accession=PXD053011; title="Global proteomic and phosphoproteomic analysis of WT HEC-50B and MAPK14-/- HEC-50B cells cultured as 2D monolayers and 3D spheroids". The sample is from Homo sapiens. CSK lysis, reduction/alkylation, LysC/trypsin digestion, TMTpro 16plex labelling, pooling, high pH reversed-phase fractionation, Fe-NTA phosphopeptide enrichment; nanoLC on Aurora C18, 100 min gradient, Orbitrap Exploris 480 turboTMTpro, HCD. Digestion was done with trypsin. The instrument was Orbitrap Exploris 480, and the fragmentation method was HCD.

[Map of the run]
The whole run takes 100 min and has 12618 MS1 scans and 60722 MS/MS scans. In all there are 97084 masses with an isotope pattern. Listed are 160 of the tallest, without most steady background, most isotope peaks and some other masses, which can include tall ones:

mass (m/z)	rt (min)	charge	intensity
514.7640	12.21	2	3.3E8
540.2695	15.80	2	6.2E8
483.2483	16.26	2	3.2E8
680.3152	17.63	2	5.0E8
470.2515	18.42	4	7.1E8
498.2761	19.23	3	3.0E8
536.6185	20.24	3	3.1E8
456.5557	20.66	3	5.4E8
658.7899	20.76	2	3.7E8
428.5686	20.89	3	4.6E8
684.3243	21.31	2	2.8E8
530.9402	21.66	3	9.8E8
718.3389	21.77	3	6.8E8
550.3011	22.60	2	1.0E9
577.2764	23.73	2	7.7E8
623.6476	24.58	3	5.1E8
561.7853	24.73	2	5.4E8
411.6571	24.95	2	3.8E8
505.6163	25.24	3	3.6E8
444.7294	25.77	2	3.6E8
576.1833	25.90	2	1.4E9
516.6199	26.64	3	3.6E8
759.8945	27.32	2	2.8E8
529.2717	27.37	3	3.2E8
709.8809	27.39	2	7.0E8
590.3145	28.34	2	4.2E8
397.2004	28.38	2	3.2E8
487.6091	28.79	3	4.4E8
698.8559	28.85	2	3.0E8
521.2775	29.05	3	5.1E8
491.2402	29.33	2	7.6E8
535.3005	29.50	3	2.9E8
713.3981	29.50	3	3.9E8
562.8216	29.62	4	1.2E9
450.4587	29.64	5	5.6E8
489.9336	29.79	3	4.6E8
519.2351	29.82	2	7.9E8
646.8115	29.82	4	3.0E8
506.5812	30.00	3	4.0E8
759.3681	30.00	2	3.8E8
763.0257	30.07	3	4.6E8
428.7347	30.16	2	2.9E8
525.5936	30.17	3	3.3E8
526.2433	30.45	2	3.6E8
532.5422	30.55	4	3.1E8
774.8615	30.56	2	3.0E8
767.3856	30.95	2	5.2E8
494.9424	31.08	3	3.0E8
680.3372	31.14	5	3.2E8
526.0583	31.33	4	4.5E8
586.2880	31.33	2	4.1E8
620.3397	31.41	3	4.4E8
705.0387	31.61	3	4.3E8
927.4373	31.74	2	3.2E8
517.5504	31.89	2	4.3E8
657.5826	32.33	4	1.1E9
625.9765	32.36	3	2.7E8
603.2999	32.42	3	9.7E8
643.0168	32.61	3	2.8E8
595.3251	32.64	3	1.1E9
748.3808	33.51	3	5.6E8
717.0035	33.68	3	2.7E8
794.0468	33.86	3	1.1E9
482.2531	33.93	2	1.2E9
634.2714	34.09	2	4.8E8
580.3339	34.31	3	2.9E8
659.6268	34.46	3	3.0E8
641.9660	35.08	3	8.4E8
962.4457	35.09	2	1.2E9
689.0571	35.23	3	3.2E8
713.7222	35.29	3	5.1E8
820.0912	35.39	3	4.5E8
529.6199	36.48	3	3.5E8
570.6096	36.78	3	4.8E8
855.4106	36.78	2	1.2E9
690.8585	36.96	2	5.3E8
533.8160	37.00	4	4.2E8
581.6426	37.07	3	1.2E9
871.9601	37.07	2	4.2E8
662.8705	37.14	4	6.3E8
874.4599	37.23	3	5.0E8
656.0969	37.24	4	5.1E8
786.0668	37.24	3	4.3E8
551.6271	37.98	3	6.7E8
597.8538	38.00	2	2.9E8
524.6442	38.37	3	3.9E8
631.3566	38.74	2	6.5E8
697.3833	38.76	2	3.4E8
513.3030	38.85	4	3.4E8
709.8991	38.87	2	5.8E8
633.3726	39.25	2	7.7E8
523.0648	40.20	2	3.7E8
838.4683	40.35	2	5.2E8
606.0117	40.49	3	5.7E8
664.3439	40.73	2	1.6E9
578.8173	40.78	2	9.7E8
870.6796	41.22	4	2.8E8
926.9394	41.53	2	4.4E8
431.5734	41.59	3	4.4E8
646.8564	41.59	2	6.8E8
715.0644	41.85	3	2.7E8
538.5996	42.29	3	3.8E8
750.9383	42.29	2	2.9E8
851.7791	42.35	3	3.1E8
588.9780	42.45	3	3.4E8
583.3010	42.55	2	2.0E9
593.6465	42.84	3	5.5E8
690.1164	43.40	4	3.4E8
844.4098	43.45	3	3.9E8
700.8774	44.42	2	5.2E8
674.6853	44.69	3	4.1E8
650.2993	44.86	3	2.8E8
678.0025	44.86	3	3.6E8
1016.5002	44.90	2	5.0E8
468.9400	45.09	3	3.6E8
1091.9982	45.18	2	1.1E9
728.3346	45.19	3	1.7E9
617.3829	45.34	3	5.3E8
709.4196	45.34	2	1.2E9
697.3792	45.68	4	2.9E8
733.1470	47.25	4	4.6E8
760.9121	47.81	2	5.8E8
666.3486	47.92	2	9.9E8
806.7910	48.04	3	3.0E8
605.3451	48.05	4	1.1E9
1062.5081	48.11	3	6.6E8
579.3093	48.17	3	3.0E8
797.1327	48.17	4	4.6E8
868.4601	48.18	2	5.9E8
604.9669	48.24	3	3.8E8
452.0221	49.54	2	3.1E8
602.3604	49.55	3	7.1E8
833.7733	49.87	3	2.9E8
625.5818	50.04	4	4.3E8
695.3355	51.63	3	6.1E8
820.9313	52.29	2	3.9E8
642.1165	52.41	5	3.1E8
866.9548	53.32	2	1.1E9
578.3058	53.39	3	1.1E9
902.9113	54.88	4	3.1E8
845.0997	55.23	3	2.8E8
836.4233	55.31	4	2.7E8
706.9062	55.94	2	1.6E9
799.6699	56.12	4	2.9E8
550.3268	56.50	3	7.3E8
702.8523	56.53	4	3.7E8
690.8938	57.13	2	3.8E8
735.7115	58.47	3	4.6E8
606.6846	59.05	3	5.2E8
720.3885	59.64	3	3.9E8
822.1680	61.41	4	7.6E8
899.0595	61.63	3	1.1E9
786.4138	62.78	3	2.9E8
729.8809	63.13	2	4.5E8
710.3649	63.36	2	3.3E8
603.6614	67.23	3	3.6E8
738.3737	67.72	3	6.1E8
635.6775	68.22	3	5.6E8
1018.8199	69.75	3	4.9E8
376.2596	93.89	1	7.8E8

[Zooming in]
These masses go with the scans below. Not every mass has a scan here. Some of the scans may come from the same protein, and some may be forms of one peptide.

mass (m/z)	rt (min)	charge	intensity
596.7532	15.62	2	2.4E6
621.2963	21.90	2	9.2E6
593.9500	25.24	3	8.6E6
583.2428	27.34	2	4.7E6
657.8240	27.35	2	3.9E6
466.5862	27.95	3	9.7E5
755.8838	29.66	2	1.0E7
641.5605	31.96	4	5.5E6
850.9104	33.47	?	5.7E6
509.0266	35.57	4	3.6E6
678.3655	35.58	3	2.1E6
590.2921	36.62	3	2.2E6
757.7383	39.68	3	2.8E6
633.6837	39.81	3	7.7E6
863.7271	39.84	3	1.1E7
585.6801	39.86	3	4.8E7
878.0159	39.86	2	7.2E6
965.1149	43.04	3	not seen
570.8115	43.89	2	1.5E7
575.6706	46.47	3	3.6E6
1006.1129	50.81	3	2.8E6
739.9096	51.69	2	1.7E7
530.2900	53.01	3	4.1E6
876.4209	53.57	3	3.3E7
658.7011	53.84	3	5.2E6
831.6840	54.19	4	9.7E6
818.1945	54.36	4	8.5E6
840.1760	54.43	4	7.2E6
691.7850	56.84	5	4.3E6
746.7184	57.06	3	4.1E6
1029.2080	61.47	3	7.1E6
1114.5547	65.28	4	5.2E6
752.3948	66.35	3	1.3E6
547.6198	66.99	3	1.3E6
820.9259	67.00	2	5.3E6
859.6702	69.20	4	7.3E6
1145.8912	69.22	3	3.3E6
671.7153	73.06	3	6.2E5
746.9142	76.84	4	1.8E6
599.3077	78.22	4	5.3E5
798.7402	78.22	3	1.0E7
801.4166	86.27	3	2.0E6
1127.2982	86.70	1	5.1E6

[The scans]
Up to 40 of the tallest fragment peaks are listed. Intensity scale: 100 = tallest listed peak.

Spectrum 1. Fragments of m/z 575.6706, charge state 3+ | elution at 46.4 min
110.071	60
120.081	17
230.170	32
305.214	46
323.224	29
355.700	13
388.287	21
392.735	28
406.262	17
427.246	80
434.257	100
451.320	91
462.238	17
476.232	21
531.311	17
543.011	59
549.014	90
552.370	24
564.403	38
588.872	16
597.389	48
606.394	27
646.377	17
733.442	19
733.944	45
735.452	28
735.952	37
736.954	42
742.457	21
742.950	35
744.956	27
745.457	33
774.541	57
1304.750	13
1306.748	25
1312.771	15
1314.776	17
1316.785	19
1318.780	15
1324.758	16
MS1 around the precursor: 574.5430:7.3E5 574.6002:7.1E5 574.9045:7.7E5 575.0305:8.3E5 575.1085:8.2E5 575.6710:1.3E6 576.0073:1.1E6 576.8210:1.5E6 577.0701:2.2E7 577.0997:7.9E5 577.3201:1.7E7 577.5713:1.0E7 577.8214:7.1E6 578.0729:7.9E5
Candidate peptides:
#1 (+304.21)-EPPRS(+79.97)PLLK(+304.21), near certain, 99%
Interpreted peaks:
451.320 y1
564.403 y2
774.541 y4
646.377 y8++
434.257 b1
531.311 b2
392.735 b4++
476.232 b5++
597.389 y8-H3PO4++
427.246 b5-H3PO4++
406.262 a1
543.011 p-H3PO4+++
305.214 tag ion

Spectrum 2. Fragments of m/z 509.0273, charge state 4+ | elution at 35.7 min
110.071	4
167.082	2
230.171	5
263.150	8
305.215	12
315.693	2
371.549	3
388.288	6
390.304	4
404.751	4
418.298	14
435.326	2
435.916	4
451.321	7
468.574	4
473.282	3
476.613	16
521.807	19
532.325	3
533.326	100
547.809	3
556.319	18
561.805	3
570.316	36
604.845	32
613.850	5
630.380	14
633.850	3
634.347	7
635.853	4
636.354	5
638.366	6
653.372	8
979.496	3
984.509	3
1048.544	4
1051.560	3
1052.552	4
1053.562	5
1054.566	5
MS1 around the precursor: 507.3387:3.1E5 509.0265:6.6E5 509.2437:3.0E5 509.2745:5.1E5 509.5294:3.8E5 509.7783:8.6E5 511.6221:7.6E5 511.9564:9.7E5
Candidate peptides:
#1 (+304.21)-LDPPPS(+79.97)PHSNRK(+304.21), near certain, 99%
Interpreted peaks:
451.321 y1
404.751 y4++
473.282 y5++
521.807 y6++
468.574 y9+++
418.298 b1
533.326 b2
630.380 b3
556.319 y7-H3PO4++
604.845 y8-H3PO4++
653.372 y9-H3PO4++
390.304 a1
110.071 Imm-H
305.215 tag ion

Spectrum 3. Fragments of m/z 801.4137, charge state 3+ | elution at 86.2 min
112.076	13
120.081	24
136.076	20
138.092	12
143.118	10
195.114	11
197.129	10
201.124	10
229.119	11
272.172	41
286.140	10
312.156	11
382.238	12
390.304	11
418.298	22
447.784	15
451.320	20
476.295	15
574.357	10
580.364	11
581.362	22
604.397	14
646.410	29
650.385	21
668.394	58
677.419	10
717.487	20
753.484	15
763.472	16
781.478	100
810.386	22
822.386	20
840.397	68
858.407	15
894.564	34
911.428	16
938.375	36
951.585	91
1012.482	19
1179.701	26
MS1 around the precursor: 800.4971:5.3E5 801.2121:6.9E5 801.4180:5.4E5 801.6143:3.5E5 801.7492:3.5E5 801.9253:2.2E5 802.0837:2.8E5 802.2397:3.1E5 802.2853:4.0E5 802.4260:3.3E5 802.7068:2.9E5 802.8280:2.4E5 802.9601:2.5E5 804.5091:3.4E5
Candidate peptides:
#1 (+304.21)-LYSLLGIDLTAPSNNSS(+79.97)PR, very likely, 85%
#2 (+304.21)-LYSLLGIDLTAPSNNS(+79.97)SPR, long shot, 5%
Localization is not certain.
Interpreted peaks for the first candidate:
272.172 y2
938.375 y8
418.298 b1
581.362 b2
668.394 b3
781.478 b4
894.564 b5
951.585 b6
1179.701 b8
840.397 y8-H3PO4
1012.482 y10-H3PO4
650.385 b3-H2O
763.472 b4-H2O
390.304 a1
753.484 a4
201.124 int. SL
229.119 int. ID
286.140 int. GID
136.076 Imm-Y

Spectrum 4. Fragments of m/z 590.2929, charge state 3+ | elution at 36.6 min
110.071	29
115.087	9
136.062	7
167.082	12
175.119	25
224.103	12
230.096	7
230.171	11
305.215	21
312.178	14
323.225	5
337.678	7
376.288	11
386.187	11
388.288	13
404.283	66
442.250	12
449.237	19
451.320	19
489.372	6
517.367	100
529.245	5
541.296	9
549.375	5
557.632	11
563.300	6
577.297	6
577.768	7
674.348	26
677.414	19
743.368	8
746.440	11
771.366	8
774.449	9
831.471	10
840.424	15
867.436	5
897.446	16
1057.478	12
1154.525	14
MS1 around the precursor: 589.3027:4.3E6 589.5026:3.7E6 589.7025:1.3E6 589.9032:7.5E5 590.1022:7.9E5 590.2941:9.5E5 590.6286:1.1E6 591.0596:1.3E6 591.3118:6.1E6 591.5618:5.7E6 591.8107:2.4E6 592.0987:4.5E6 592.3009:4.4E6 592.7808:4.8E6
Candidate peptides:
#1 (+304.21)-VLPC(+57.02)GPS(+79.97)PQHHR, near certain, 99%
Interpreted peaks:
175.119 y1
312.178 y2
449.237 y3
577.297 y4
674.348 y5
337.678 y5++
404.283 b1
517.367 b2
774.449 b4
831.471 b5
743.368 y6-H3PO4
840.424 y7-H3PO4
897.446 y8-H3PO4
1057.478 y9-H3PO4
529.245 y9-H3PO4++
1154.525 y10-H3PO4
577.768 y10-H3PO4++
376.288 a1
489.372 a2
557.632 p-H3PO4+++
110.071 Imm-H
305.215 tag ion

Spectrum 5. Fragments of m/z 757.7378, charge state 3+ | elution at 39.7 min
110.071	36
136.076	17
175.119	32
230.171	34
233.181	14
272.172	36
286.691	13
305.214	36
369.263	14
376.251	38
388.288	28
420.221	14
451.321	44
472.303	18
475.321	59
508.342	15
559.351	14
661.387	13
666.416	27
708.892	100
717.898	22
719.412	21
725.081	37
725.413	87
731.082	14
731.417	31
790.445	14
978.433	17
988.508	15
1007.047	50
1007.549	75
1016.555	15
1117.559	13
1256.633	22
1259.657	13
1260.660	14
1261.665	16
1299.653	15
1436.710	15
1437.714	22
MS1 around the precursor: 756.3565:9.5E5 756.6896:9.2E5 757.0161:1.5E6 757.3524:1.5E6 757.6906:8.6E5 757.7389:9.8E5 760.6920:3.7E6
Candidate peptides:
#1 (+304.21)-K(+304.21)HS(+79.97)LEVTQEEVQR, near certain, 99%
Interpreted peaks:
175.119 y1
988.508 y8
1117.559 y9
369.263 b1++
1299.653 y11-H3PO4
1436.710 y12-H3PO4
472.303 b3-H3PO4++
725.081 p-H3PO4+++
110.071 Imm-H
305.214 tag ion
725.413 p-H3PO4+++ 13C
1437.714 y12-H3PO4 13C

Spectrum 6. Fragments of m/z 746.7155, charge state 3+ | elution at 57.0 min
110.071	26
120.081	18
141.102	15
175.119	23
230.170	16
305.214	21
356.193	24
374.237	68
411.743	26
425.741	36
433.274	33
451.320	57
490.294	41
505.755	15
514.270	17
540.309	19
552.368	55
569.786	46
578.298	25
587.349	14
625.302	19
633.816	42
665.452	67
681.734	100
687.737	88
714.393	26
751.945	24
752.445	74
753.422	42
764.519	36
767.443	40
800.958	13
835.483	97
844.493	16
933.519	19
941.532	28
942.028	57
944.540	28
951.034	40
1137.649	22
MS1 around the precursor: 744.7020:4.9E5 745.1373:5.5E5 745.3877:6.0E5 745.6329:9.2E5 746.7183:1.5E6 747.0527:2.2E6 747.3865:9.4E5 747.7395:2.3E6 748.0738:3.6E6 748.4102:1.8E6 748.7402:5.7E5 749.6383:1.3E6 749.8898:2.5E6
Candidate peptides:
#1 (+304.21)-S(+79.97)PS(+79.97)PLRGNVVPSPLPTR, very likely, 90%
Interpreted peaks:
175.119 y1
767.443 y7
540.309 y10++
751.945 y14++
356.193 y3-NH3
305.214 tag ion

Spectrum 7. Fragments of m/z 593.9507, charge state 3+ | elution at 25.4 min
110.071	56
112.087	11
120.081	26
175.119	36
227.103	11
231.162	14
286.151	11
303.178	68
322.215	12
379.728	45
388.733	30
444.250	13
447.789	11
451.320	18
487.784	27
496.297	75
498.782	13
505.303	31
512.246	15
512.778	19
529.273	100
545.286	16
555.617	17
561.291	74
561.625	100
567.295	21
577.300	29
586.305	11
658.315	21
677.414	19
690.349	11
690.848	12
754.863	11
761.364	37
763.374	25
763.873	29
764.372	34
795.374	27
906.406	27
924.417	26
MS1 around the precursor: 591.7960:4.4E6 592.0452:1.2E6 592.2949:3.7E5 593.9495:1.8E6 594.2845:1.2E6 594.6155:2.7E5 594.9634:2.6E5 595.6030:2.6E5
Candidate peptides:
#1 (+304.21)-RLS(+79.97)DEHEPEQR, near certain, 99%
Interpreted peaks:
175.119 y1
303.178 y2
529.273 y4
658.315 y5
795.374 y6
924.417 y7
231.162 b1++
286.151 y2-NH3
512.246 y4-NH3
906.406 y7-H2O
322.215 b3-H3PO4++
379.728 b4-H3PO4++
444.250 b5-H3PO4++
512.778 b6-H3PO4++
577.300 b7-H3PO4++
690.349 b9-H3PO4++
561.291 p-H3PO4+++
227.103 int. EP
110.071 Imm-H
112.087 Imm-R-NH3
561.625 p-H3PO4+++ 13C
690.848 b9-H3PO4++ 13C

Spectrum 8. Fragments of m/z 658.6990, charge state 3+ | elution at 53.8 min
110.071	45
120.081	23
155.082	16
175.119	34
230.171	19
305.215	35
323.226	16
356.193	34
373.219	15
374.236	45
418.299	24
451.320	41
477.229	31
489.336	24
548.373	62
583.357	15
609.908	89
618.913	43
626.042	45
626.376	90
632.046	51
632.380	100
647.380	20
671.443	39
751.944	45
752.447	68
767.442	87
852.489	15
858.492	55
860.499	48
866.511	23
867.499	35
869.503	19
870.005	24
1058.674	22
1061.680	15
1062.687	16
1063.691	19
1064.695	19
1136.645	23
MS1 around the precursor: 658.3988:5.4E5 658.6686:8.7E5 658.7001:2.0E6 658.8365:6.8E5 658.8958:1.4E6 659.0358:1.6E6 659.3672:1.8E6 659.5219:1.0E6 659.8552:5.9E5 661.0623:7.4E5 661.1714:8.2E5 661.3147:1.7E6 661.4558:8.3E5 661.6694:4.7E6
Against scan 6, this peptide measures about 264.05 Da lighter. The peaks in common include scan 6's y1, y7 and y14++.
Candidate peptides:
#1 (+304.21)-S(+79.97)PLRGNVVPSPLPTR, near certain, 99%
Interpreted peaks:
175.119 y1
373.219 y3
583.357 y5
767.442 y7
866.511 y8
1136.645 y11
751.944 y14++
356.193 y3-NH3
647.380 b10-H3PO4++
752.447 b12-H3PO4++
626.042 p-H3PO4+++
305.215 tag ion
626.376 p-H3PO4+++ 13C

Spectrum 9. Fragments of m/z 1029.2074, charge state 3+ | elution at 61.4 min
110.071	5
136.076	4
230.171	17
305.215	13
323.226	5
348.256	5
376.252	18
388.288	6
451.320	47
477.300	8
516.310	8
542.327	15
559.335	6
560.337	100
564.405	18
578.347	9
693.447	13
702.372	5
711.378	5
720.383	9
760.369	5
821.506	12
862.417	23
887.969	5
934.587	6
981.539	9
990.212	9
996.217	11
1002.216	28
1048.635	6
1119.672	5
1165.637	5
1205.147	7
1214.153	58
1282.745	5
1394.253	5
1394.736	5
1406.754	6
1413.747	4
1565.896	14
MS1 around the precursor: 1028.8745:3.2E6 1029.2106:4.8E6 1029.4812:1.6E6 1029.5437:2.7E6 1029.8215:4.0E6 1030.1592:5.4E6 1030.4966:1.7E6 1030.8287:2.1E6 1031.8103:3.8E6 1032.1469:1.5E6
Candidate peptides:
#1 (+304.21)-ATT(+79.97)PPNQGRPDSPVYANLQELK(+304.21) picked at isotope +1, very likely, 85%
#2 (+304.21)-ATTPPNQGRPDS(+79.97)PVYANLQELK(+304.21) picked at isotope +1, long shot, 10%
Localization is not certain.
Interpreted peaks for the first candidate:
451.320 y1
564.405 y2
693.447 y3
821.506 y4
934.587 y5
1048.635 y6
1119.672 y7
560.337 y7++
1282.745 y8
1565.896 y11
1165.637 y18++
1214.153 y19++
376.252 b1
477.300 b2
760.369 b11++
516.310 y6-NH3++
1205.147 y19-H2O++
711.378 b11-H3PO4++
348.256 a1
996.217 p-H3PO4+++
136.076 Imm-Y
305.215 tag ion

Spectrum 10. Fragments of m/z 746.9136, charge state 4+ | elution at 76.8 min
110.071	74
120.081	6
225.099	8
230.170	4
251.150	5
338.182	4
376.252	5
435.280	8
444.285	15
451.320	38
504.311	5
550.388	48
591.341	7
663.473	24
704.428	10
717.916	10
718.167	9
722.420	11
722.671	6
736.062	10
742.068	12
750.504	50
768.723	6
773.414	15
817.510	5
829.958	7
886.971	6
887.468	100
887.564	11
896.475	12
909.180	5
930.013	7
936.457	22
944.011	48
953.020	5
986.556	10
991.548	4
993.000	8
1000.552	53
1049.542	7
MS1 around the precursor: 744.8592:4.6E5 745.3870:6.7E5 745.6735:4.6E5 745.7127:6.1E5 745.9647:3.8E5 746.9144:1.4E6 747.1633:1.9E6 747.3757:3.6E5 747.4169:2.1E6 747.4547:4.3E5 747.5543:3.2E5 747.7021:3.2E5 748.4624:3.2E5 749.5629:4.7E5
Candidate peptides:
#1 (+304.21)-AQSLLSTDREAS(+79.97)IDILHSIVK(+304.21), toss-up, 45%
#2 (+304.21)-AQSLLS(+79.97)TDREASIDILHSIVK(+304.21), long shot, 35%
#3 (+304.21)-AQSLLST(+79.97)DREASIDILHSIVK(+304.21), long shot, 15%
Localization is not certain.
Interpreted peaks for the first candidate:
451.320 y1
550.388 y2
663.473 y3
750.504 y4
887.564 y5
444.285 y5++
376.252 b1
504.311 b2
591.341 b3
704.428 b4
817.510 b5
936.457 b14++
993.000 b15++
1049.542 b16++
435.280 y5-H2O++
773.414 b12-H3PO4++
829.958 b13-H3PO4++
887.468 b14-H3PO4++
944.011 b15-H3PO4++
1000.552 b16-H3PO4++
722.420 p-H3PO4++++
225.099 int. HS
251.150 int. LH
338.182 int. LHS
110.071 Imm-H
722.671 p-H3PO4++++ 13C

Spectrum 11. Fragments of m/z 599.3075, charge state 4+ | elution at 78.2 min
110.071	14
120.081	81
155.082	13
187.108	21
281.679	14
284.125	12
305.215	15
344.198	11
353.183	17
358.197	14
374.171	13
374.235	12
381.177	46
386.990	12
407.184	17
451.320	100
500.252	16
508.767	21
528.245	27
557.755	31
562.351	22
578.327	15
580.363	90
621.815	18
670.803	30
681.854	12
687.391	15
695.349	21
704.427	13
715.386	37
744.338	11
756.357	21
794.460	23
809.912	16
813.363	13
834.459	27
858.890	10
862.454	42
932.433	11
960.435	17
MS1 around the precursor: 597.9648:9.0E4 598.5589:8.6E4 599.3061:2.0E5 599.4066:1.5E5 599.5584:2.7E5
Candidate peptides:
#1 (+304.21)-S(+79.97)FGHFPGPEFLDVEK(+304.21), near certain, 99%
Interpreted peaks:
451.320 y1
580.363 y2
794.460 y4
813.363 b4
407.184 b4++
960.435 b5
557.755 b7++
670.803 b9++
744.338 b10++
562.351 y2-H2O
281.679 y2-H2O++
578.327 b3-H3PO4
715.386 b4-H3PO4
358.197 b4-H3PO4++
862.454 b5-H3PO4
508.767 b7-H3PO4++
621.815 b9-H3PO4++
695.349 b10-H3PO4++
932.433 a5
155.082 int. PG
284.125 int. GPE
374.171 int. PEF
381.177 int. PGPE
528.245 int. PGPEF
110.071 Imm-H
120.081 Imm-F
305.215 tag ion

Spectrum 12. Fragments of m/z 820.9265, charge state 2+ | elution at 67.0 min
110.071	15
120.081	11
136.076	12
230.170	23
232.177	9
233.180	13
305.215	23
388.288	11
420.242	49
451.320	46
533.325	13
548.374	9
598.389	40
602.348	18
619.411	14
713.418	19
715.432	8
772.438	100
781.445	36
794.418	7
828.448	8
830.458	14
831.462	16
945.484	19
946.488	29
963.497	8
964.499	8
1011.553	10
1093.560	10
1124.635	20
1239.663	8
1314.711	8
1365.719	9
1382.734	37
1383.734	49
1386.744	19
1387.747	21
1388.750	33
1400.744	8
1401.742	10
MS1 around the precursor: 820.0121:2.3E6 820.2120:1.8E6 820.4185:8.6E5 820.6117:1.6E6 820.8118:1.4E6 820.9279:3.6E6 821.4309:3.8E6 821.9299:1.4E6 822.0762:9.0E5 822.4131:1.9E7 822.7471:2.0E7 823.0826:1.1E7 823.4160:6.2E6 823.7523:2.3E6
Candidate peptides:
#1 (+304.21)-DLS(+79.97)LDDFK(+304.21), near certain, 99%
Interpreted peaks:
451.320 y1
598.389 y2
713.418 y3
828.448 y4
420.242 b1
533.325 b2
602.348 b3-H3PO4
715.432 b4-H3PO4
830.458 b5-H3PO4
945.484 b6-H3PO4
120.081 Imm-F
305.215 tag ion

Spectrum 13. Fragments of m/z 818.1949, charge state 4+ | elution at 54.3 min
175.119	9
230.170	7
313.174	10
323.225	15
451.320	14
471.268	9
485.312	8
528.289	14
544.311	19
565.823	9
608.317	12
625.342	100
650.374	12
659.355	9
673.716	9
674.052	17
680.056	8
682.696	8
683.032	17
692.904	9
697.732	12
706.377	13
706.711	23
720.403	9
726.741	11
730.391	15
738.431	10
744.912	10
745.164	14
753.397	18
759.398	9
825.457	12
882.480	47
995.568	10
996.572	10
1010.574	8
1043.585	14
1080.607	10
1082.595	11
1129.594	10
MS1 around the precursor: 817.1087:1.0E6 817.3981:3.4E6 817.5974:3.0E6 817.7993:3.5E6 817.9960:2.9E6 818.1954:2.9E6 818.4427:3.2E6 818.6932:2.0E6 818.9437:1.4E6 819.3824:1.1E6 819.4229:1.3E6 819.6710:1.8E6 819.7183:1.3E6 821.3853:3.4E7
Candidate peptides: no confident match

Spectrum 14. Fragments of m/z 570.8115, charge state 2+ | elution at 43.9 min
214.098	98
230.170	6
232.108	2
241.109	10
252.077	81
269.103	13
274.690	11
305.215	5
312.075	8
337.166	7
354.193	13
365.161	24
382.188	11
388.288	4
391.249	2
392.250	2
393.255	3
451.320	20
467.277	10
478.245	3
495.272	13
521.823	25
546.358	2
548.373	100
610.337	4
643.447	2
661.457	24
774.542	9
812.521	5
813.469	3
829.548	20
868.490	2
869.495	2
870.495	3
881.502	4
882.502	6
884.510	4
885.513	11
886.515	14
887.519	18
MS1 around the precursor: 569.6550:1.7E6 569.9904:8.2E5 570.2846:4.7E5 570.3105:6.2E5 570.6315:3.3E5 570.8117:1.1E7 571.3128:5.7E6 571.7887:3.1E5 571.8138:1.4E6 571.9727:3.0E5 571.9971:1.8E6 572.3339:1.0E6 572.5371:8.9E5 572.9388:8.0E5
Candidate peptides: no reliable match

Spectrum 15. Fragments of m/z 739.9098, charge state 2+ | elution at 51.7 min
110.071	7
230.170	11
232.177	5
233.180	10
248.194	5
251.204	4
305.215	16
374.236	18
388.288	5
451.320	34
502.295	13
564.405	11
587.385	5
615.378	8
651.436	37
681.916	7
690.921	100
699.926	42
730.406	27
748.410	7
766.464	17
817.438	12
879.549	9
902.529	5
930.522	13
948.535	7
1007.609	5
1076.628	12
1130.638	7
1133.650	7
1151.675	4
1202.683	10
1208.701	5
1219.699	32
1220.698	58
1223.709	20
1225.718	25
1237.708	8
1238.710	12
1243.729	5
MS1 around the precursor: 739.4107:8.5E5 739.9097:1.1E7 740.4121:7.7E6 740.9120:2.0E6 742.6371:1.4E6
Candidate peptides:
#1 (+304.21)-S(+79.97)QLDSLK(+304.21), near certain, 99%
Interpreted peaks:
451.320 y1
564.405 y2
651.436 y3
766.464 y4
879.549 y5
1007.609 y6
502.295 b2-H3PO4
615.378 b3-H3PO4
730.406 b4-H3PO4
817.438 b5-H3PO4
930.522 b6-H3PO4
690.921 p-H3PO4++
305.215 tag ion

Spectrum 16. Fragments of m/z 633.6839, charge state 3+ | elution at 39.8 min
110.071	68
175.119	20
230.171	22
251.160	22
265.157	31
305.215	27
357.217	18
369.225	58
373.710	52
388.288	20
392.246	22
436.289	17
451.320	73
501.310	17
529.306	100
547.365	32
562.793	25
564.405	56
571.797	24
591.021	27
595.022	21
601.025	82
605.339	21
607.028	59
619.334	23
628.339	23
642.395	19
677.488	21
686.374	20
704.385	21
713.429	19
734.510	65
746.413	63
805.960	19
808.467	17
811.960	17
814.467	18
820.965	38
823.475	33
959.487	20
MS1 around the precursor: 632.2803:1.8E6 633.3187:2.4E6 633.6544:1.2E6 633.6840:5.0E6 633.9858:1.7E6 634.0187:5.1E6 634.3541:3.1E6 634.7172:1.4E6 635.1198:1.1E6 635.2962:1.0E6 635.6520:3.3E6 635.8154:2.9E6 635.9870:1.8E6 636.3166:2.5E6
Candidate peptides:
#1 (+304.21)-RESS(+79.97)PSHGLLK(+304.21), very likely, 90%
#2 (+304.21)-RES(+79.97)SPSHGLLK(+304.21), long shot, 5%
Localization is not certain.
Interpreted peaks for the first candidate:
451.320 y1
564.405 y2
677.488 y3
734.510 y4
436.289 y5++
746.413 b4-H3PO4
373.710 b4-H3PO4++
562.793 b8-H3PO4++
619.334 b9-H3PO4++
601.025 p-H3PO4+++
605.339 int. PSHGLL
110.071 Imm-H
305.215 tag ion

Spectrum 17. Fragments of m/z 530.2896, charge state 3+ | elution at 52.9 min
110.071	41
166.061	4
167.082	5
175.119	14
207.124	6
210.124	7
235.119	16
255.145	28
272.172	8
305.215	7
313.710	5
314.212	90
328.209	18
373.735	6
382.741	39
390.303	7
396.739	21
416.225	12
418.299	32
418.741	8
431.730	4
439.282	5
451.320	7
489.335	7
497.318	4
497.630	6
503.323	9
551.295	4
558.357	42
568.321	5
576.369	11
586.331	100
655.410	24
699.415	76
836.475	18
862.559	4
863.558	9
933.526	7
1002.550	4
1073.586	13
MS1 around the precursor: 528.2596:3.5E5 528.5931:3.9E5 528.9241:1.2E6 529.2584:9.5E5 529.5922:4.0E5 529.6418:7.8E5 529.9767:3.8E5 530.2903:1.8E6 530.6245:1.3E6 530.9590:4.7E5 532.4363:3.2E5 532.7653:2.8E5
Candidate peptides:
#1 (+304.21)-IAS(+79.97)PHNVLRTP, near certain, 98%
Interpreted peaks:
699.415 y6
836.475 y7
418.741 y7++
933.526 y8
418.299 b1
489.335 b2
1002.550 y9-H3PO4
1073.586 y10-H3PO4
558.357 b3-H3PO4
655.410 b4-H3PO4
396.739 b5-H3PO4++
390.303 a1
497.630 p-H3PO4+++
207.124 int. PH-CO
235.119 int. PH
110.071 Imm-H
305.215 tag ion

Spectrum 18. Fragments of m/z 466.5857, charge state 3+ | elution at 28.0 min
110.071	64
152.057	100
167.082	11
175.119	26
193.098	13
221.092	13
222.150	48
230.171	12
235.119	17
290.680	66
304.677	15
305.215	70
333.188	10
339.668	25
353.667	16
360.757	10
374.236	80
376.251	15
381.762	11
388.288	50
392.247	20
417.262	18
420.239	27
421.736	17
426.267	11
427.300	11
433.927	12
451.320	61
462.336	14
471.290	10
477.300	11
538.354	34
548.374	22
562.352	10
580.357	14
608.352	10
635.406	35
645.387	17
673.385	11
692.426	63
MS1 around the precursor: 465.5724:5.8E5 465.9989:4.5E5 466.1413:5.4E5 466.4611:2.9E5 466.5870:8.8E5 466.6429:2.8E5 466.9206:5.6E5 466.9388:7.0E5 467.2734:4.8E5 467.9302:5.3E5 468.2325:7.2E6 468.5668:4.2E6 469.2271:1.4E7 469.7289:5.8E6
Candidate peptides:
#1 (+304.21)-S(+79.97)PHGPSK(+304.21), near certain, 99%
Interpreted peaks:
451.320 y1
538.354 y2
635.406 y3
692.426 y4
353.667 b3++
471.290 b2-H3PO4
608.352 b3-H3PO4
304.677 b3-H3PO4++
333.188 b4-H3PO4++
433.927 p-H3PO4+++
110.071 Imm-H
305.215 tag ion

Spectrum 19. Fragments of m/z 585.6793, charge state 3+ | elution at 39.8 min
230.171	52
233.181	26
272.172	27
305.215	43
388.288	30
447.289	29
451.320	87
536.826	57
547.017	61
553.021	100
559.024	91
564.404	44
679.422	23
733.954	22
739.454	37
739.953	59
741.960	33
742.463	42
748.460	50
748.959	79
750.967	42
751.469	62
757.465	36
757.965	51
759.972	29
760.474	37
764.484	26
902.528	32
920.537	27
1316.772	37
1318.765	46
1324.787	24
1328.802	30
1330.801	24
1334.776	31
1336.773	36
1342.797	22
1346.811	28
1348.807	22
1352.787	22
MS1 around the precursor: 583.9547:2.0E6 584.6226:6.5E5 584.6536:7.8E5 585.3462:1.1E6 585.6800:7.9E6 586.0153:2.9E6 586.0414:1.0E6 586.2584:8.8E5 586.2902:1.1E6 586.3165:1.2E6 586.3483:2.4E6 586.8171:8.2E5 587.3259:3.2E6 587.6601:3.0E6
Candidate peptides:
#1 (+304.21)-K(+304.21)SS(+79.97)AELK(+304.21), very likely, 85%
#2 (+304.21)-K(+304.21)S(+79.97)SAELK(+304.21), long shot, 15%
Localization is not certain.
Interpreted peaks for the first candidate:
451.320 y1
564.404 y2
764.484 y4
920.537 y6-H3PO4
447.289 b3-H3PO4++
553.021 p-H3PO4+++
305.215 tag ion

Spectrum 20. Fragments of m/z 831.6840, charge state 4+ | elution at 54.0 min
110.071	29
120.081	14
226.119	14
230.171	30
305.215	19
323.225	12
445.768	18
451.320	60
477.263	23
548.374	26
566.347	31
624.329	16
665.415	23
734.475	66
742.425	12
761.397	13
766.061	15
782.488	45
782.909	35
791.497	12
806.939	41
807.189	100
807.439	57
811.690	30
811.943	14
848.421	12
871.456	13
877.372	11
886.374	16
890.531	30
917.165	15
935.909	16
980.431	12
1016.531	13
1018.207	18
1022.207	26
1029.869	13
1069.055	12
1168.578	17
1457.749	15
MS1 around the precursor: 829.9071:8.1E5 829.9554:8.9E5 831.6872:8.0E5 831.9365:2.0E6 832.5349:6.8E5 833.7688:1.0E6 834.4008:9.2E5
Candidate peptides:
#1 (+304.21)-GDFHSPIVLGRPPNTEDRES(+79.97)PSVK(+304.21) picked at isotope +1, very likely, 90%
Interpreted peaks:
451.320 y1
734.475 y4
477.263 b2
624.329 b3
761.397 b4
848.421 b5
742.425 b11++
1069.055 b17++
871.456 y13-H3PO4++
806.939 p-H3PO4++++
110.071 Imm-H
120.081 Imm-F
305.215 tag ion
807.189 p-H3PO4++++ 13C
807.439 p-H3PO4++++ 13C2

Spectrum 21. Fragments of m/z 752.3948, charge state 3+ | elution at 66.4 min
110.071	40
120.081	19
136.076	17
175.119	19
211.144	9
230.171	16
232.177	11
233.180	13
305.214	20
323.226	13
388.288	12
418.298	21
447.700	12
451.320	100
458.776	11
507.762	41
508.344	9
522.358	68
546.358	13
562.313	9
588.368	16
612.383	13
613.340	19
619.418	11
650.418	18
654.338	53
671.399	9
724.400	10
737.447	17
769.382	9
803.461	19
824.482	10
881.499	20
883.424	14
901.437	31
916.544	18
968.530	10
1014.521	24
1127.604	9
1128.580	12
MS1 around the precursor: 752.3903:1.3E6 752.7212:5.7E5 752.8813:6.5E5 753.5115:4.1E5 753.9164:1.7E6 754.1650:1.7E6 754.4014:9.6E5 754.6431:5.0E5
Candidate peptides:
#1 (+304.21)-TS(+79.97)LTNLLC(+57.02)SGSSQAK(+304.21), likely, 80%
#2 (+304.21)-T(+79.97)SLTNLLC(+57.02)SGSSQAK(+304.21), long shot, 20%
Localization is not certain.
Interpreted peaks for the first candidate:
451.320 y1
522.358 y2
650.418 y3
737.447 y4
824.482 y5
881.499 y6
968.530 y7
901.437 b5
1014.521 b6
1127.604 b7
588.368 b3-H3PO4
769.382 b4-H2O
803.461 b5-H3PO4
883.424 b5-H2O
916.544 b6-H3PO4
305.214 tag ion

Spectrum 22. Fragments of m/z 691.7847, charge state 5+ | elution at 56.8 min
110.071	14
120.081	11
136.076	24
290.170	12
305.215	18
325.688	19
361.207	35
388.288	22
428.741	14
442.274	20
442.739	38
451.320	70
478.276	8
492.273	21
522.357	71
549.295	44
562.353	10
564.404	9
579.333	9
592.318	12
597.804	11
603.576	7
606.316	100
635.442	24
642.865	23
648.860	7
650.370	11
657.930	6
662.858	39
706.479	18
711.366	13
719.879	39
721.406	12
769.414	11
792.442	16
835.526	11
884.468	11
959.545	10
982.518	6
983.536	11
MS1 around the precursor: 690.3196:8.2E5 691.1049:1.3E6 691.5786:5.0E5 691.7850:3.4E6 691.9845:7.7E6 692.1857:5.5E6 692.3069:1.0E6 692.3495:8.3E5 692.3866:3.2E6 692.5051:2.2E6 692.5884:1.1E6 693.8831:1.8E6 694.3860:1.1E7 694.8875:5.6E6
Candidate peptides:
#1 (+304.21)-HHAAYVNNLNVTEEK(+304.21)YQEALAK(+304.21), near certain, 99%
Interpreted peaks:
451.320 y1
522.357 y2
635.442 y3
706.479 y4
835.526 y5
959.545 y11++
442.274 b1
579.333 b2
290.170 b2++
650.370 b3
325.688 b3++
721.406 b4
361.207 b4++
884.468 b5
442.739 b5++
983.536 b6
492.273 b6++
549.295 b7++
606.316 b8++
662.858 b9++
719.879 b10++
769.414 b11++
597.804 b8-NH3++
711.366 b10-NH3++
562.353 int. EK(+304.21)
792.442 int. TEEK(+304.21)
110.071 Imm-H
136.076 Imm-Y
305.215 tag ion

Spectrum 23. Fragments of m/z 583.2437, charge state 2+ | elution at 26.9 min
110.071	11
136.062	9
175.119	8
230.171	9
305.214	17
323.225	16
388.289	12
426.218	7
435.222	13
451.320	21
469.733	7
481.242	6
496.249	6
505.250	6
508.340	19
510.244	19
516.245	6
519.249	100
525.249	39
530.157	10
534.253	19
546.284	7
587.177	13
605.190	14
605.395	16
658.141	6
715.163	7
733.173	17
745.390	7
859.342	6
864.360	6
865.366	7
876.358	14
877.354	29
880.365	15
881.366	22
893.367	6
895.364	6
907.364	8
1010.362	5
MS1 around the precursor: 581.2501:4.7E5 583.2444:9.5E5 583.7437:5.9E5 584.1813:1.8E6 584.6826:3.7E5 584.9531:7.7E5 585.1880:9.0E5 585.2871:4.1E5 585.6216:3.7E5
Candidate peptides:
#1 (+42.01)-SS(+79.97)PS(+79.97)PGK(+304.21), very likely, 85%
Interpreted peaks:
451.320 y1
508.340 y2
605.395 y3
435.222 y5++
658.141 b5
715.163 b6
426.218 y5-H2O++
469.733 y6-H3PO4++
534.253 p-H3PO4++
305.214 tag ion

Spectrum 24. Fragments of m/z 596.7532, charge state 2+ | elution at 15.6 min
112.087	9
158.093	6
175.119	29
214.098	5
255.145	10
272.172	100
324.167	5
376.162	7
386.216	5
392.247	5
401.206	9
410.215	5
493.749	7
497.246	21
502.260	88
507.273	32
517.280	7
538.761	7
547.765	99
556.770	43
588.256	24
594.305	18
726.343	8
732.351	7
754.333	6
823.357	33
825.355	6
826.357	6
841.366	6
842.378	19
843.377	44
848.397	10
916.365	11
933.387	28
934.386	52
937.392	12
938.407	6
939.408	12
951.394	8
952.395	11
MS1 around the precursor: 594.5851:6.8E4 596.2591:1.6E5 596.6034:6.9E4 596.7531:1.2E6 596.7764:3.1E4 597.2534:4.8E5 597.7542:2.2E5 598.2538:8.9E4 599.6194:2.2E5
Candidate peptides:
#1 (+304.21)-DSSC(+57.02)S(+79.97)PR, long shot, 35%
#2 (+304.21)-DSSC(+57.02)PS(+79.97)R, long shot, 25%
These differ by one swap of neighbours.
Interpreted peaks for the first candidate:
175.119 y1
272.172 y2
507.273 b2
594.305 b3
754.333 b4
158.093 y1-NH3
255.145 y2-NH3
588.256 y5-H3PO4
823.357 b5-H3PO4
392.247 a1
726.343 a4
547.765 p-H3PO4++
112.087 Imm-R-NH3

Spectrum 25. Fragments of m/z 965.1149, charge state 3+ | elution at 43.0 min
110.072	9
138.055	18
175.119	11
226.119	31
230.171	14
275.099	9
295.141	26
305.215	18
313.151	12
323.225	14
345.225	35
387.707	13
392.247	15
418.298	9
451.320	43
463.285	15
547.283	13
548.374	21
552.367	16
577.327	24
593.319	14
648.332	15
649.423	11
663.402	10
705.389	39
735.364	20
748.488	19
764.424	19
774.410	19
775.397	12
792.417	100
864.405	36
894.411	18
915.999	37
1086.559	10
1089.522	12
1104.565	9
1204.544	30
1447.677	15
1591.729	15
Candidate peptides:
#1 (+304.21)-SANQSPQSVGSSGVDS(+79.97)GVESTSDGLR picked at isotope +1, very likely, 95%
Interpreted peaks:
175.119 y1
345.225 y3
547.283 y5
648.332 y6
735.364 y7
864.405 y8
392.247 b1
463.285 b2
577.327 b3
705.389 b4
792.417 b5
1104.565 b8
1089.522 y11-H3PO4
1204.544 y12-H3PO4
1447.677 y15-H3PO4
1591.729 y17-H3PO4
774.410 b5-H2O
775.397 b5-NH3
1086.559 b8-H2O
764.424 a5
226.119 int. PQ
295.141 int. QSP-H2O
313.151 int. QSP
305.215 tag ion

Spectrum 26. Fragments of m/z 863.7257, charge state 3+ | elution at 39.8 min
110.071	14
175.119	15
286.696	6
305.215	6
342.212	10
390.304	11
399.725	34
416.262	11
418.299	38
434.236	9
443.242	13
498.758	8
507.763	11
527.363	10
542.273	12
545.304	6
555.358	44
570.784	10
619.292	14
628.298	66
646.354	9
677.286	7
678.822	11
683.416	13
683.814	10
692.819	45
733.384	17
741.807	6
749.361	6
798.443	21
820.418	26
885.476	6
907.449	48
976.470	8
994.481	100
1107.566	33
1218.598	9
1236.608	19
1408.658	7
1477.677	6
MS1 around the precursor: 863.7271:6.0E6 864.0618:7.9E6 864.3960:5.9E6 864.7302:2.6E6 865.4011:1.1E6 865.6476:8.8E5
Candidate peptides:
#1 (+304.21)-IHQDSES(+79.97)GDELSSSSTEQIR, very likely, 95%
Interpreted peaks:
175.119 y1
416.262 y3
545.304 y4
646.354 y5
733.384 y6
820.418 y7
907.449 y8
994.481 y9
1107.566 y10
1236.608 y11
1408.658 y13
418.299 b1
555.358 b2
683.416 b3
342.212 b3++
798.443 b4
399.725 b4++
885.476 b5
443.242 b5++
507.763 b6++
677.286 b9++
741.807 b10++
976.470 y9-H2O
1218.598 y11-H2O
1477.677 y14-H3PO4
434.236 b5-H2O++
498.758 b6-H2O++
542.273 b7-H3PO4++
570.784 b8-H3PO4++
628.298 b9-H3PO4++
692.819 b10-H3PO4++
749.361 b11-H3PO4++
390.304 a1
527.363 a2
110.071 Imm-H
305.215 tag ion

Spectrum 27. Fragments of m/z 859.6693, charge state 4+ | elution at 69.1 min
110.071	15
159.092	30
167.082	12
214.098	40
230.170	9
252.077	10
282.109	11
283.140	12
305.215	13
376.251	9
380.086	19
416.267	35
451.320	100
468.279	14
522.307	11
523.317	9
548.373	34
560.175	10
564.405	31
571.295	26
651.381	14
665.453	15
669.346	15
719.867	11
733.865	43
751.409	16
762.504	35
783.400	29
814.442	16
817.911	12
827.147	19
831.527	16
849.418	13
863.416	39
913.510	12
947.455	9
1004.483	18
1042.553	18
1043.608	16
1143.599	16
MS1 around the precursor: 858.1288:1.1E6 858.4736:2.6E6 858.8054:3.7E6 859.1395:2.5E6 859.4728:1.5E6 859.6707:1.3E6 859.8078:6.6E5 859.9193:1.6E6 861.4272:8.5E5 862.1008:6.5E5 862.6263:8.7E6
Candidate peptides:
#1 (+304.21)-AFQYVETHGEVC(+57.02)PANWTPDS(+79.97)PTIK(+304.21), near certain, 99%
Interpreted peaks:
451.320 y1
564.405 y2
665.453 y3
762.504 y4
571.295 y7++
376.251 b1
523.317 b2
651.381 b3
814.442 b4
913.510 b5
1042.553 b6
1143.599 b7
669.346 b9++
733.865 b10++
783.400 b11++
863.416 b12++
947.455 b14++
1004.483 b15++
831.527 y5-H3PO4
416.267 y5-H3PO4++
1043.608 y7-H3PO4
522.307 y7-H3PO4++
283.140 int. PAN
380.086 int. PDS(+79.97)
110.071 Imm-H
159.092 Imm-W
305.215 tag ion

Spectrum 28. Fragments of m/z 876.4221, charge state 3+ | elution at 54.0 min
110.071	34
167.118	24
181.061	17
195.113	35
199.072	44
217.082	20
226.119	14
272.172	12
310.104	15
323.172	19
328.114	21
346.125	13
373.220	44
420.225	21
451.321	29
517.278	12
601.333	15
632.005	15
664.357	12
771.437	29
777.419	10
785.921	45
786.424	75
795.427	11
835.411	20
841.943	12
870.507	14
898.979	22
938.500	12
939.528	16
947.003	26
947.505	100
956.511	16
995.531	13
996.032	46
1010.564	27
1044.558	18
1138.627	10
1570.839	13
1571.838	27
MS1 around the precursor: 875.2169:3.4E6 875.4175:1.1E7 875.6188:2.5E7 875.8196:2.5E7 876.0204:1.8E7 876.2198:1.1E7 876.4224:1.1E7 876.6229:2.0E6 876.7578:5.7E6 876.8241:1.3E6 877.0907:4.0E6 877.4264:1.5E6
Candidate peptides:
#1 (+42.01)-SSEPPPPPQPPTHQAS(+79.97)VGLLDTPR, near certain, 99%
Interpreted peaks:
272.172 y2
373.220 y3
601.333 y5
771.437 y7
870.507 y8
217.082 b2
346.125 b3
939.528 y9-H3PO4
1010.564 y10-H3PO4
1138.627 y11-H3PO4
1570.839 y15-H3PO4
785.921 y15-H3PO4++
947.003 y18-H3PO4++
995.531 y19-H3PO4++
199.072 b2-H2O
328.114 b3-H2O
167.118 int. PP-CO
195.113 int. PP
226.119 int. PQ
323.172 int. PPQ
420.225 int. PPPQ
517.278 int. PPPPQ
110.071 Imm-H
786.424 y15-H3PO4++ 13C

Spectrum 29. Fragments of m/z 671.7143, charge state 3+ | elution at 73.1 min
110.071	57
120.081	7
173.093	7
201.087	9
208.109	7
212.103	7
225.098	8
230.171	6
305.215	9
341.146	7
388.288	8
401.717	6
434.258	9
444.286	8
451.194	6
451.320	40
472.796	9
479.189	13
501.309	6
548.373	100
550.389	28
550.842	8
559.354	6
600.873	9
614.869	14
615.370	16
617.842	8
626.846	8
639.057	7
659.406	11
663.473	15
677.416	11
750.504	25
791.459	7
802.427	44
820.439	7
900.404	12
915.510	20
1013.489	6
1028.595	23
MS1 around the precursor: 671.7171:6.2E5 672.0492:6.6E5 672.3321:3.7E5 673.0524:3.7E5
Candidate peptides:
#1 (+304.21)-EAS(+79.97)IDILHSIVK(+304.21), near certain, 99%
Interpreted peaks:
451.320 y1
550.389 y2
663.473 y3
750.504 y4
444.286 y5++
434.258 b1
900.404 b5
1013.489 b6
802.427 b5-H3PO4
915.510 b6-H3PO4
1028.595 b7-H3PO4
626.846 b9-H3PO4++
639.057 p-H3PO4+++
225.098 int. HS
110.071 Imm-H
305.215 tag ion

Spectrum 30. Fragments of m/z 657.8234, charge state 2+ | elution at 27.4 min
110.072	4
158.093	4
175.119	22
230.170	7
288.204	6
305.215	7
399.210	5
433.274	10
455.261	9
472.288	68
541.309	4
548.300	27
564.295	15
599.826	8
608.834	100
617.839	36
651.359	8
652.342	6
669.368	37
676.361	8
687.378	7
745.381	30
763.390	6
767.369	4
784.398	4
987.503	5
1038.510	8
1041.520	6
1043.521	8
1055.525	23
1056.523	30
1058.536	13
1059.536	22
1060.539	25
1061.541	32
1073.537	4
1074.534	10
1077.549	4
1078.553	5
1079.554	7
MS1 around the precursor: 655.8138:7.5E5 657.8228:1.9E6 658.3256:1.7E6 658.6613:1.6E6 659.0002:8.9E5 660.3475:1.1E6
Candidate peptides:
#1 (+304.21)-QDQS(+79.97)PSLR, very likely, 90%
Interpreted peaks:
175.119 y1
288.204 y2
472.288 y4
433.274 b1
548.300 b2
676.361 b3
158.093 y1-NH3
455.261 y4-NH3
541.309 y5-H3PO4
669.368 y6-H3PO4
784.398 y7-H3PO4
745.381 b4-H3PO4
608.834 p-H3PO4++
305.215 tag ion

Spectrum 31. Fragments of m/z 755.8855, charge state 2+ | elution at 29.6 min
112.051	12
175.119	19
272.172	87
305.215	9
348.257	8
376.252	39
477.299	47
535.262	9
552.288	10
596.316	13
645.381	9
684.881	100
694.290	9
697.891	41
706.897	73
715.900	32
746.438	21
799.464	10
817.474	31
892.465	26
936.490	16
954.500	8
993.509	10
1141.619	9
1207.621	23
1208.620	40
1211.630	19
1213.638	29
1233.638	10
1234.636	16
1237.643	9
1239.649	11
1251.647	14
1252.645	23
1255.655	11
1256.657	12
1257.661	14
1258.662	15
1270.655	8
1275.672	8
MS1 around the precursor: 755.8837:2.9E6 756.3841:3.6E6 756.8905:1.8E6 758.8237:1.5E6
Candidate peptides:
#1 (+304.21)-ATPATAPGTS(+79.97)PR, very likely, 95%
Interpreted peaks:
175.119 y1
272.172 y2
694.290 y6
376.252 b1
477.299 b2
746.438 b5
817.474 b6
596.316 y6-H3PO4
936.490 y10-H3PO4
799.464 b6-H2O
1141.619 b10-H3PO4
348.257 a1
706.897 p-H3PO4++
305.215 tag ion

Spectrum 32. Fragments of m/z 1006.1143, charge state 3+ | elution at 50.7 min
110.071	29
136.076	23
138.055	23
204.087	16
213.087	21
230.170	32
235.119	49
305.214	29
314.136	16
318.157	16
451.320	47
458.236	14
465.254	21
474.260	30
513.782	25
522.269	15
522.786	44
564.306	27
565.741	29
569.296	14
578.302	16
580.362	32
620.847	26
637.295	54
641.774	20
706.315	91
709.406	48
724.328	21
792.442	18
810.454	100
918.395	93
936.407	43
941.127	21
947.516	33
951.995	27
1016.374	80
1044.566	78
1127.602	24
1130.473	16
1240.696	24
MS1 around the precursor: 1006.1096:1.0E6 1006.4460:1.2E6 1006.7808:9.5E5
Candidate peptides:
#1 (+304.21)-GC(+57.02)DS(+79.97)PDPDTSYVLT(+79.97)PHTEEK(+304.21), near certain, 98%
Interpreted peaks:
451.320 y1
580.362 y2
709.406 y3
810.454 y4
947.516 y5
474.260 y5++
1044.566 y6
522.786 y6++
522.269 b2
637.295 b3
1016.374 b6
792.442 y4-H2O
465.254 y5-H2O++
513.782 y6-H2O++
1127.602 y7-H3PO4
564.306 y7-H3PO4++
1240.696 y8-H3PO4
620.847 y8-H3PO4++
951.995 y14-H3PO4++
706.315 b4-H3PO4
918.395 b6-H3PO4
1130.473 b8-H3PO4
213.087 int. PD
235.119 int. PH
314.136 int. PDT
110.071 Imm-H
136.076 Imm-Y
305.214 tag ion

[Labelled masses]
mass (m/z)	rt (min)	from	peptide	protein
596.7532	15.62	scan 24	(+304.21)-DSSC(+57.02)S(+79.97)PR (only a guess)	-
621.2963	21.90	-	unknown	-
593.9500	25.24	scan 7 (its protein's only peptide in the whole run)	(+304.21)-RLS(+79.97)DEHEPEQR	DBR1 (rests on one peptide)
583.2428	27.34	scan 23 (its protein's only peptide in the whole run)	(+42.01)-SS(+79.97)PS(+79.97)PGK(+304.21)	UBE2H (rests on one peptide)
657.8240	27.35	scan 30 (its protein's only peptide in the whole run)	(+304.21)-QDQS(+79.97)PSLR	PMS2CL (or a close relative) (rests on one peptide)
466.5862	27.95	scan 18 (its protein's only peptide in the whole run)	(+304.21)-S(+79.97)PHGPSK(+304.21)	TICAM1 (rests on one peptide)
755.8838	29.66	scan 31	(+304.21)-ATPATAPGTS(+79.97)PR	AGAP3
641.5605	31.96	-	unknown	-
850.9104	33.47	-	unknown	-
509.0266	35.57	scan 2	(+304.21)-LDPPPS(+79.97)PHSNRK(+304.21)	AGAP3
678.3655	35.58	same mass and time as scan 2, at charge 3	(+304.21)-LDPPPS(+79.97)PHSNRK(+304.21)	AGAP3
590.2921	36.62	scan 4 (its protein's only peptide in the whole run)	(+304.21)-VLPC(+57.02)GPS(+79.97)PQHHR	FGD1 (rests on one peptide)
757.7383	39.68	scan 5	(+304.21)-K(+304.21)HS(+79.97)LEVTQEEVQR	MAST4
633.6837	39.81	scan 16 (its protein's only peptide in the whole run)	(+304.21)-RESS(+79.97)PSHGLLK(+304.21) (site uncertain)	VCPIP1 (rests on one peptide)
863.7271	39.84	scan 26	(+304.21)-IHQDSES(+79.97)GDELSSSSTEQIR	ARHGAP12
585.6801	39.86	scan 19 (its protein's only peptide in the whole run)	(+304.21)-K(+304.21)SS(+79.97)AELK(+304.21) (site uncertain)	MAP2K5 (rests on one peptide)
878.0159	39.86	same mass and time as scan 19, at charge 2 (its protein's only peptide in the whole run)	(+304.21)-K(+304.21)SS(+79.97)AELK(+304.21) (site uncertain)	MAP2K5 (rests on one peptide)
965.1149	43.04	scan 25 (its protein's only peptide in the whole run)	(+304.21)-SANQSPQSVGSSGVDS(+79.97)GVESTSDGLR picked at isotope +1	LPIN1 (rests on one peptide)
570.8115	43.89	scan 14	unknown	-
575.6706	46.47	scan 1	(+304.21)-EPPRS(+79.97)PLLK(+304.21)	MAST4 (or a close relative)
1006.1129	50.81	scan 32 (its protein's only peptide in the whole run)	(+304.21)-GC(+57.02)DS(+79.97)PDPDTSYVLT(+79.97)PHTEEK(+304.21)	MEF2A (rests on one peptide)
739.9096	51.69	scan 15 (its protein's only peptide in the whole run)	(+304.21)-S(+79.97)QLDSLK(+304.21)	LPIN1 (rests on one peptide)
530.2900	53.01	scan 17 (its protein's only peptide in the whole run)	(+304.21)-IAS(+79.97)PHNVLRTP	LRRC71 (rests on one peptide)
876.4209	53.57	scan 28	(+42.01)-SSEPPPPPQPPTHQAS(+79.97)VGLLDTPR	CARHSP1
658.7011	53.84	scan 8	(+304.21)-S(+79.97)PLRGNVVPSPLPTR	CARHSP1
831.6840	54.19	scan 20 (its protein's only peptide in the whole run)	(+304.21)-GDFHSPIVLGRPPNTEDRES(+79.97)PSVK(+304.21) picked at isotope +1	MEF2A (rests on one peptide)
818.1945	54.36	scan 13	unknown	-
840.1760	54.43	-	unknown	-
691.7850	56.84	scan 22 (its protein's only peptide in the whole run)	(+304.21)-HHAAYVNNLNVTEEK(+304.21)YQEALAK(+304.21)	SOD2 (rests on one peptide)
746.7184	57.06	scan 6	(+304.21)-S(+79.97)PS(+79.97)PLRGNVVPSPLPTR	CARHSP1
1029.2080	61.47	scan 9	(+304.21)-ATT(+79.97)PPNQGRPDSPVYANLQELK(+304.21) picked at isotope +1 (site uncertain)	ARHGAP12
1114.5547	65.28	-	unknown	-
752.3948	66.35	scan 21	(+304.21)-TS(+79.97)LTNLLC(+57.02)SGSSQAK(+304.21) (site uncertain)	PRDX3
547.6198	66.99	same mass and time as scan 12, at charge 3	(+304.21)-DLS(+79.97)LDDFK(+304.21)	PRDX3
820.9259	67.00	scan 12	(+304.21)-DLS(+79.97)LDDFK(+304.21)	PRDX3
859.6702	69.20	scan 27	(+304.21)-AFQYVETHGEVC(+57.02)PANWTPDS(+79.97)PTIK(+304.21)	PRDX3
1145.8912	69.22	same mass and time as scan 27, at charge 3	(+304.21)-AFQYVETHGEVC(+57.02)PANWTPDS(+79.97)PTIK(+304.21)	PRDX3
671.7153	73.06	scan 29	(+304.21)-EAS(+79.97)IDILHSIVK(+304.21)	PSMD11
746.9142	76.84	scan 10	(+304.21)-AQSLLSTDREAS(+79.97)IDILHSIVK(+304.21) (site uncertain)	PSMD11
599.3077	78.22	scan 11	(+304.21)-S(+79.97)FGHFPGPEFLDVEK(+304.21)	ARHGAP12
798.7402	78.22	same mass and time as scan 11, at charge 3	(+304.21)-S(+79.97)FGHFPGPEFLDVEK(+304.21)	ARHGAP12
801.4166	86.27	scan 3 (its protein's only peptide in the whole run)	(+304.21)-LYSLLGIDLTAPSNNSS(+79.97)PR (site uncertain)	SBNO1 (rests on one peptide)
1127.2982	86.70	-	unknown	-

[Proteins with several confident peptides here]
- Scans 1 and 5: 2 peptides of Microtubule-associated serine/threonine-protein kinase 4 (MAST4, O15021). These scans cover residues 1434-1442 and 1465-1477 of its 2623 residues. 1 of the peptides could also come from a close relative.
- Scans 2 and 31: 2 peptides of Arf-GAP with GTPase, ANK repeat and PH domain-containing protein 3 (AGAP3, Q96P47). These scans cover residues 434-445 and 533-544 of its 875 residues.
- Scans 6, 8 and 28: 3 peptides of Calcium-regulated heat-stable protein 1 (CARHSP1, Q9Y2V2). These scans cover residues 2-25 and 30-46 of its 147 residues.
- Scans 9, 11 and 26: 3 peptides of Rho GTPase-activating protein 12 (ARHGAP12, Q8IWW6). These scans cover residues 176-190 and 209-250 of its 846 residues.
- Scans 10 and 29: 2 peptides of 26S proteasome non-ATPase regulatory subunit 11 (PSMD11, O00231). These scans cover residues 12-32 of its 422 residues.
- Scans 12, 21 and 27: 3 peptides of Thioredoxin-dependent peroxide reductase, mitochondrial (PRDX3, P30048). These scans cover residues 38-52, 84-91 and 218-241 of its 256 residues.
- Scans 15 and 25: 2 peptides of Phosphatidate phosphatase LPIN1 (LPIN1, Q14693). These scans cover residues 162-168 and 434-459 of its 890 residues.
- Scans 20 and 32: 2 peptides of Myocyte-specific enhancer factor 2A (MEF2A, Q02078). These scans cover residues 95-114 and 475-498 of its 507 residues.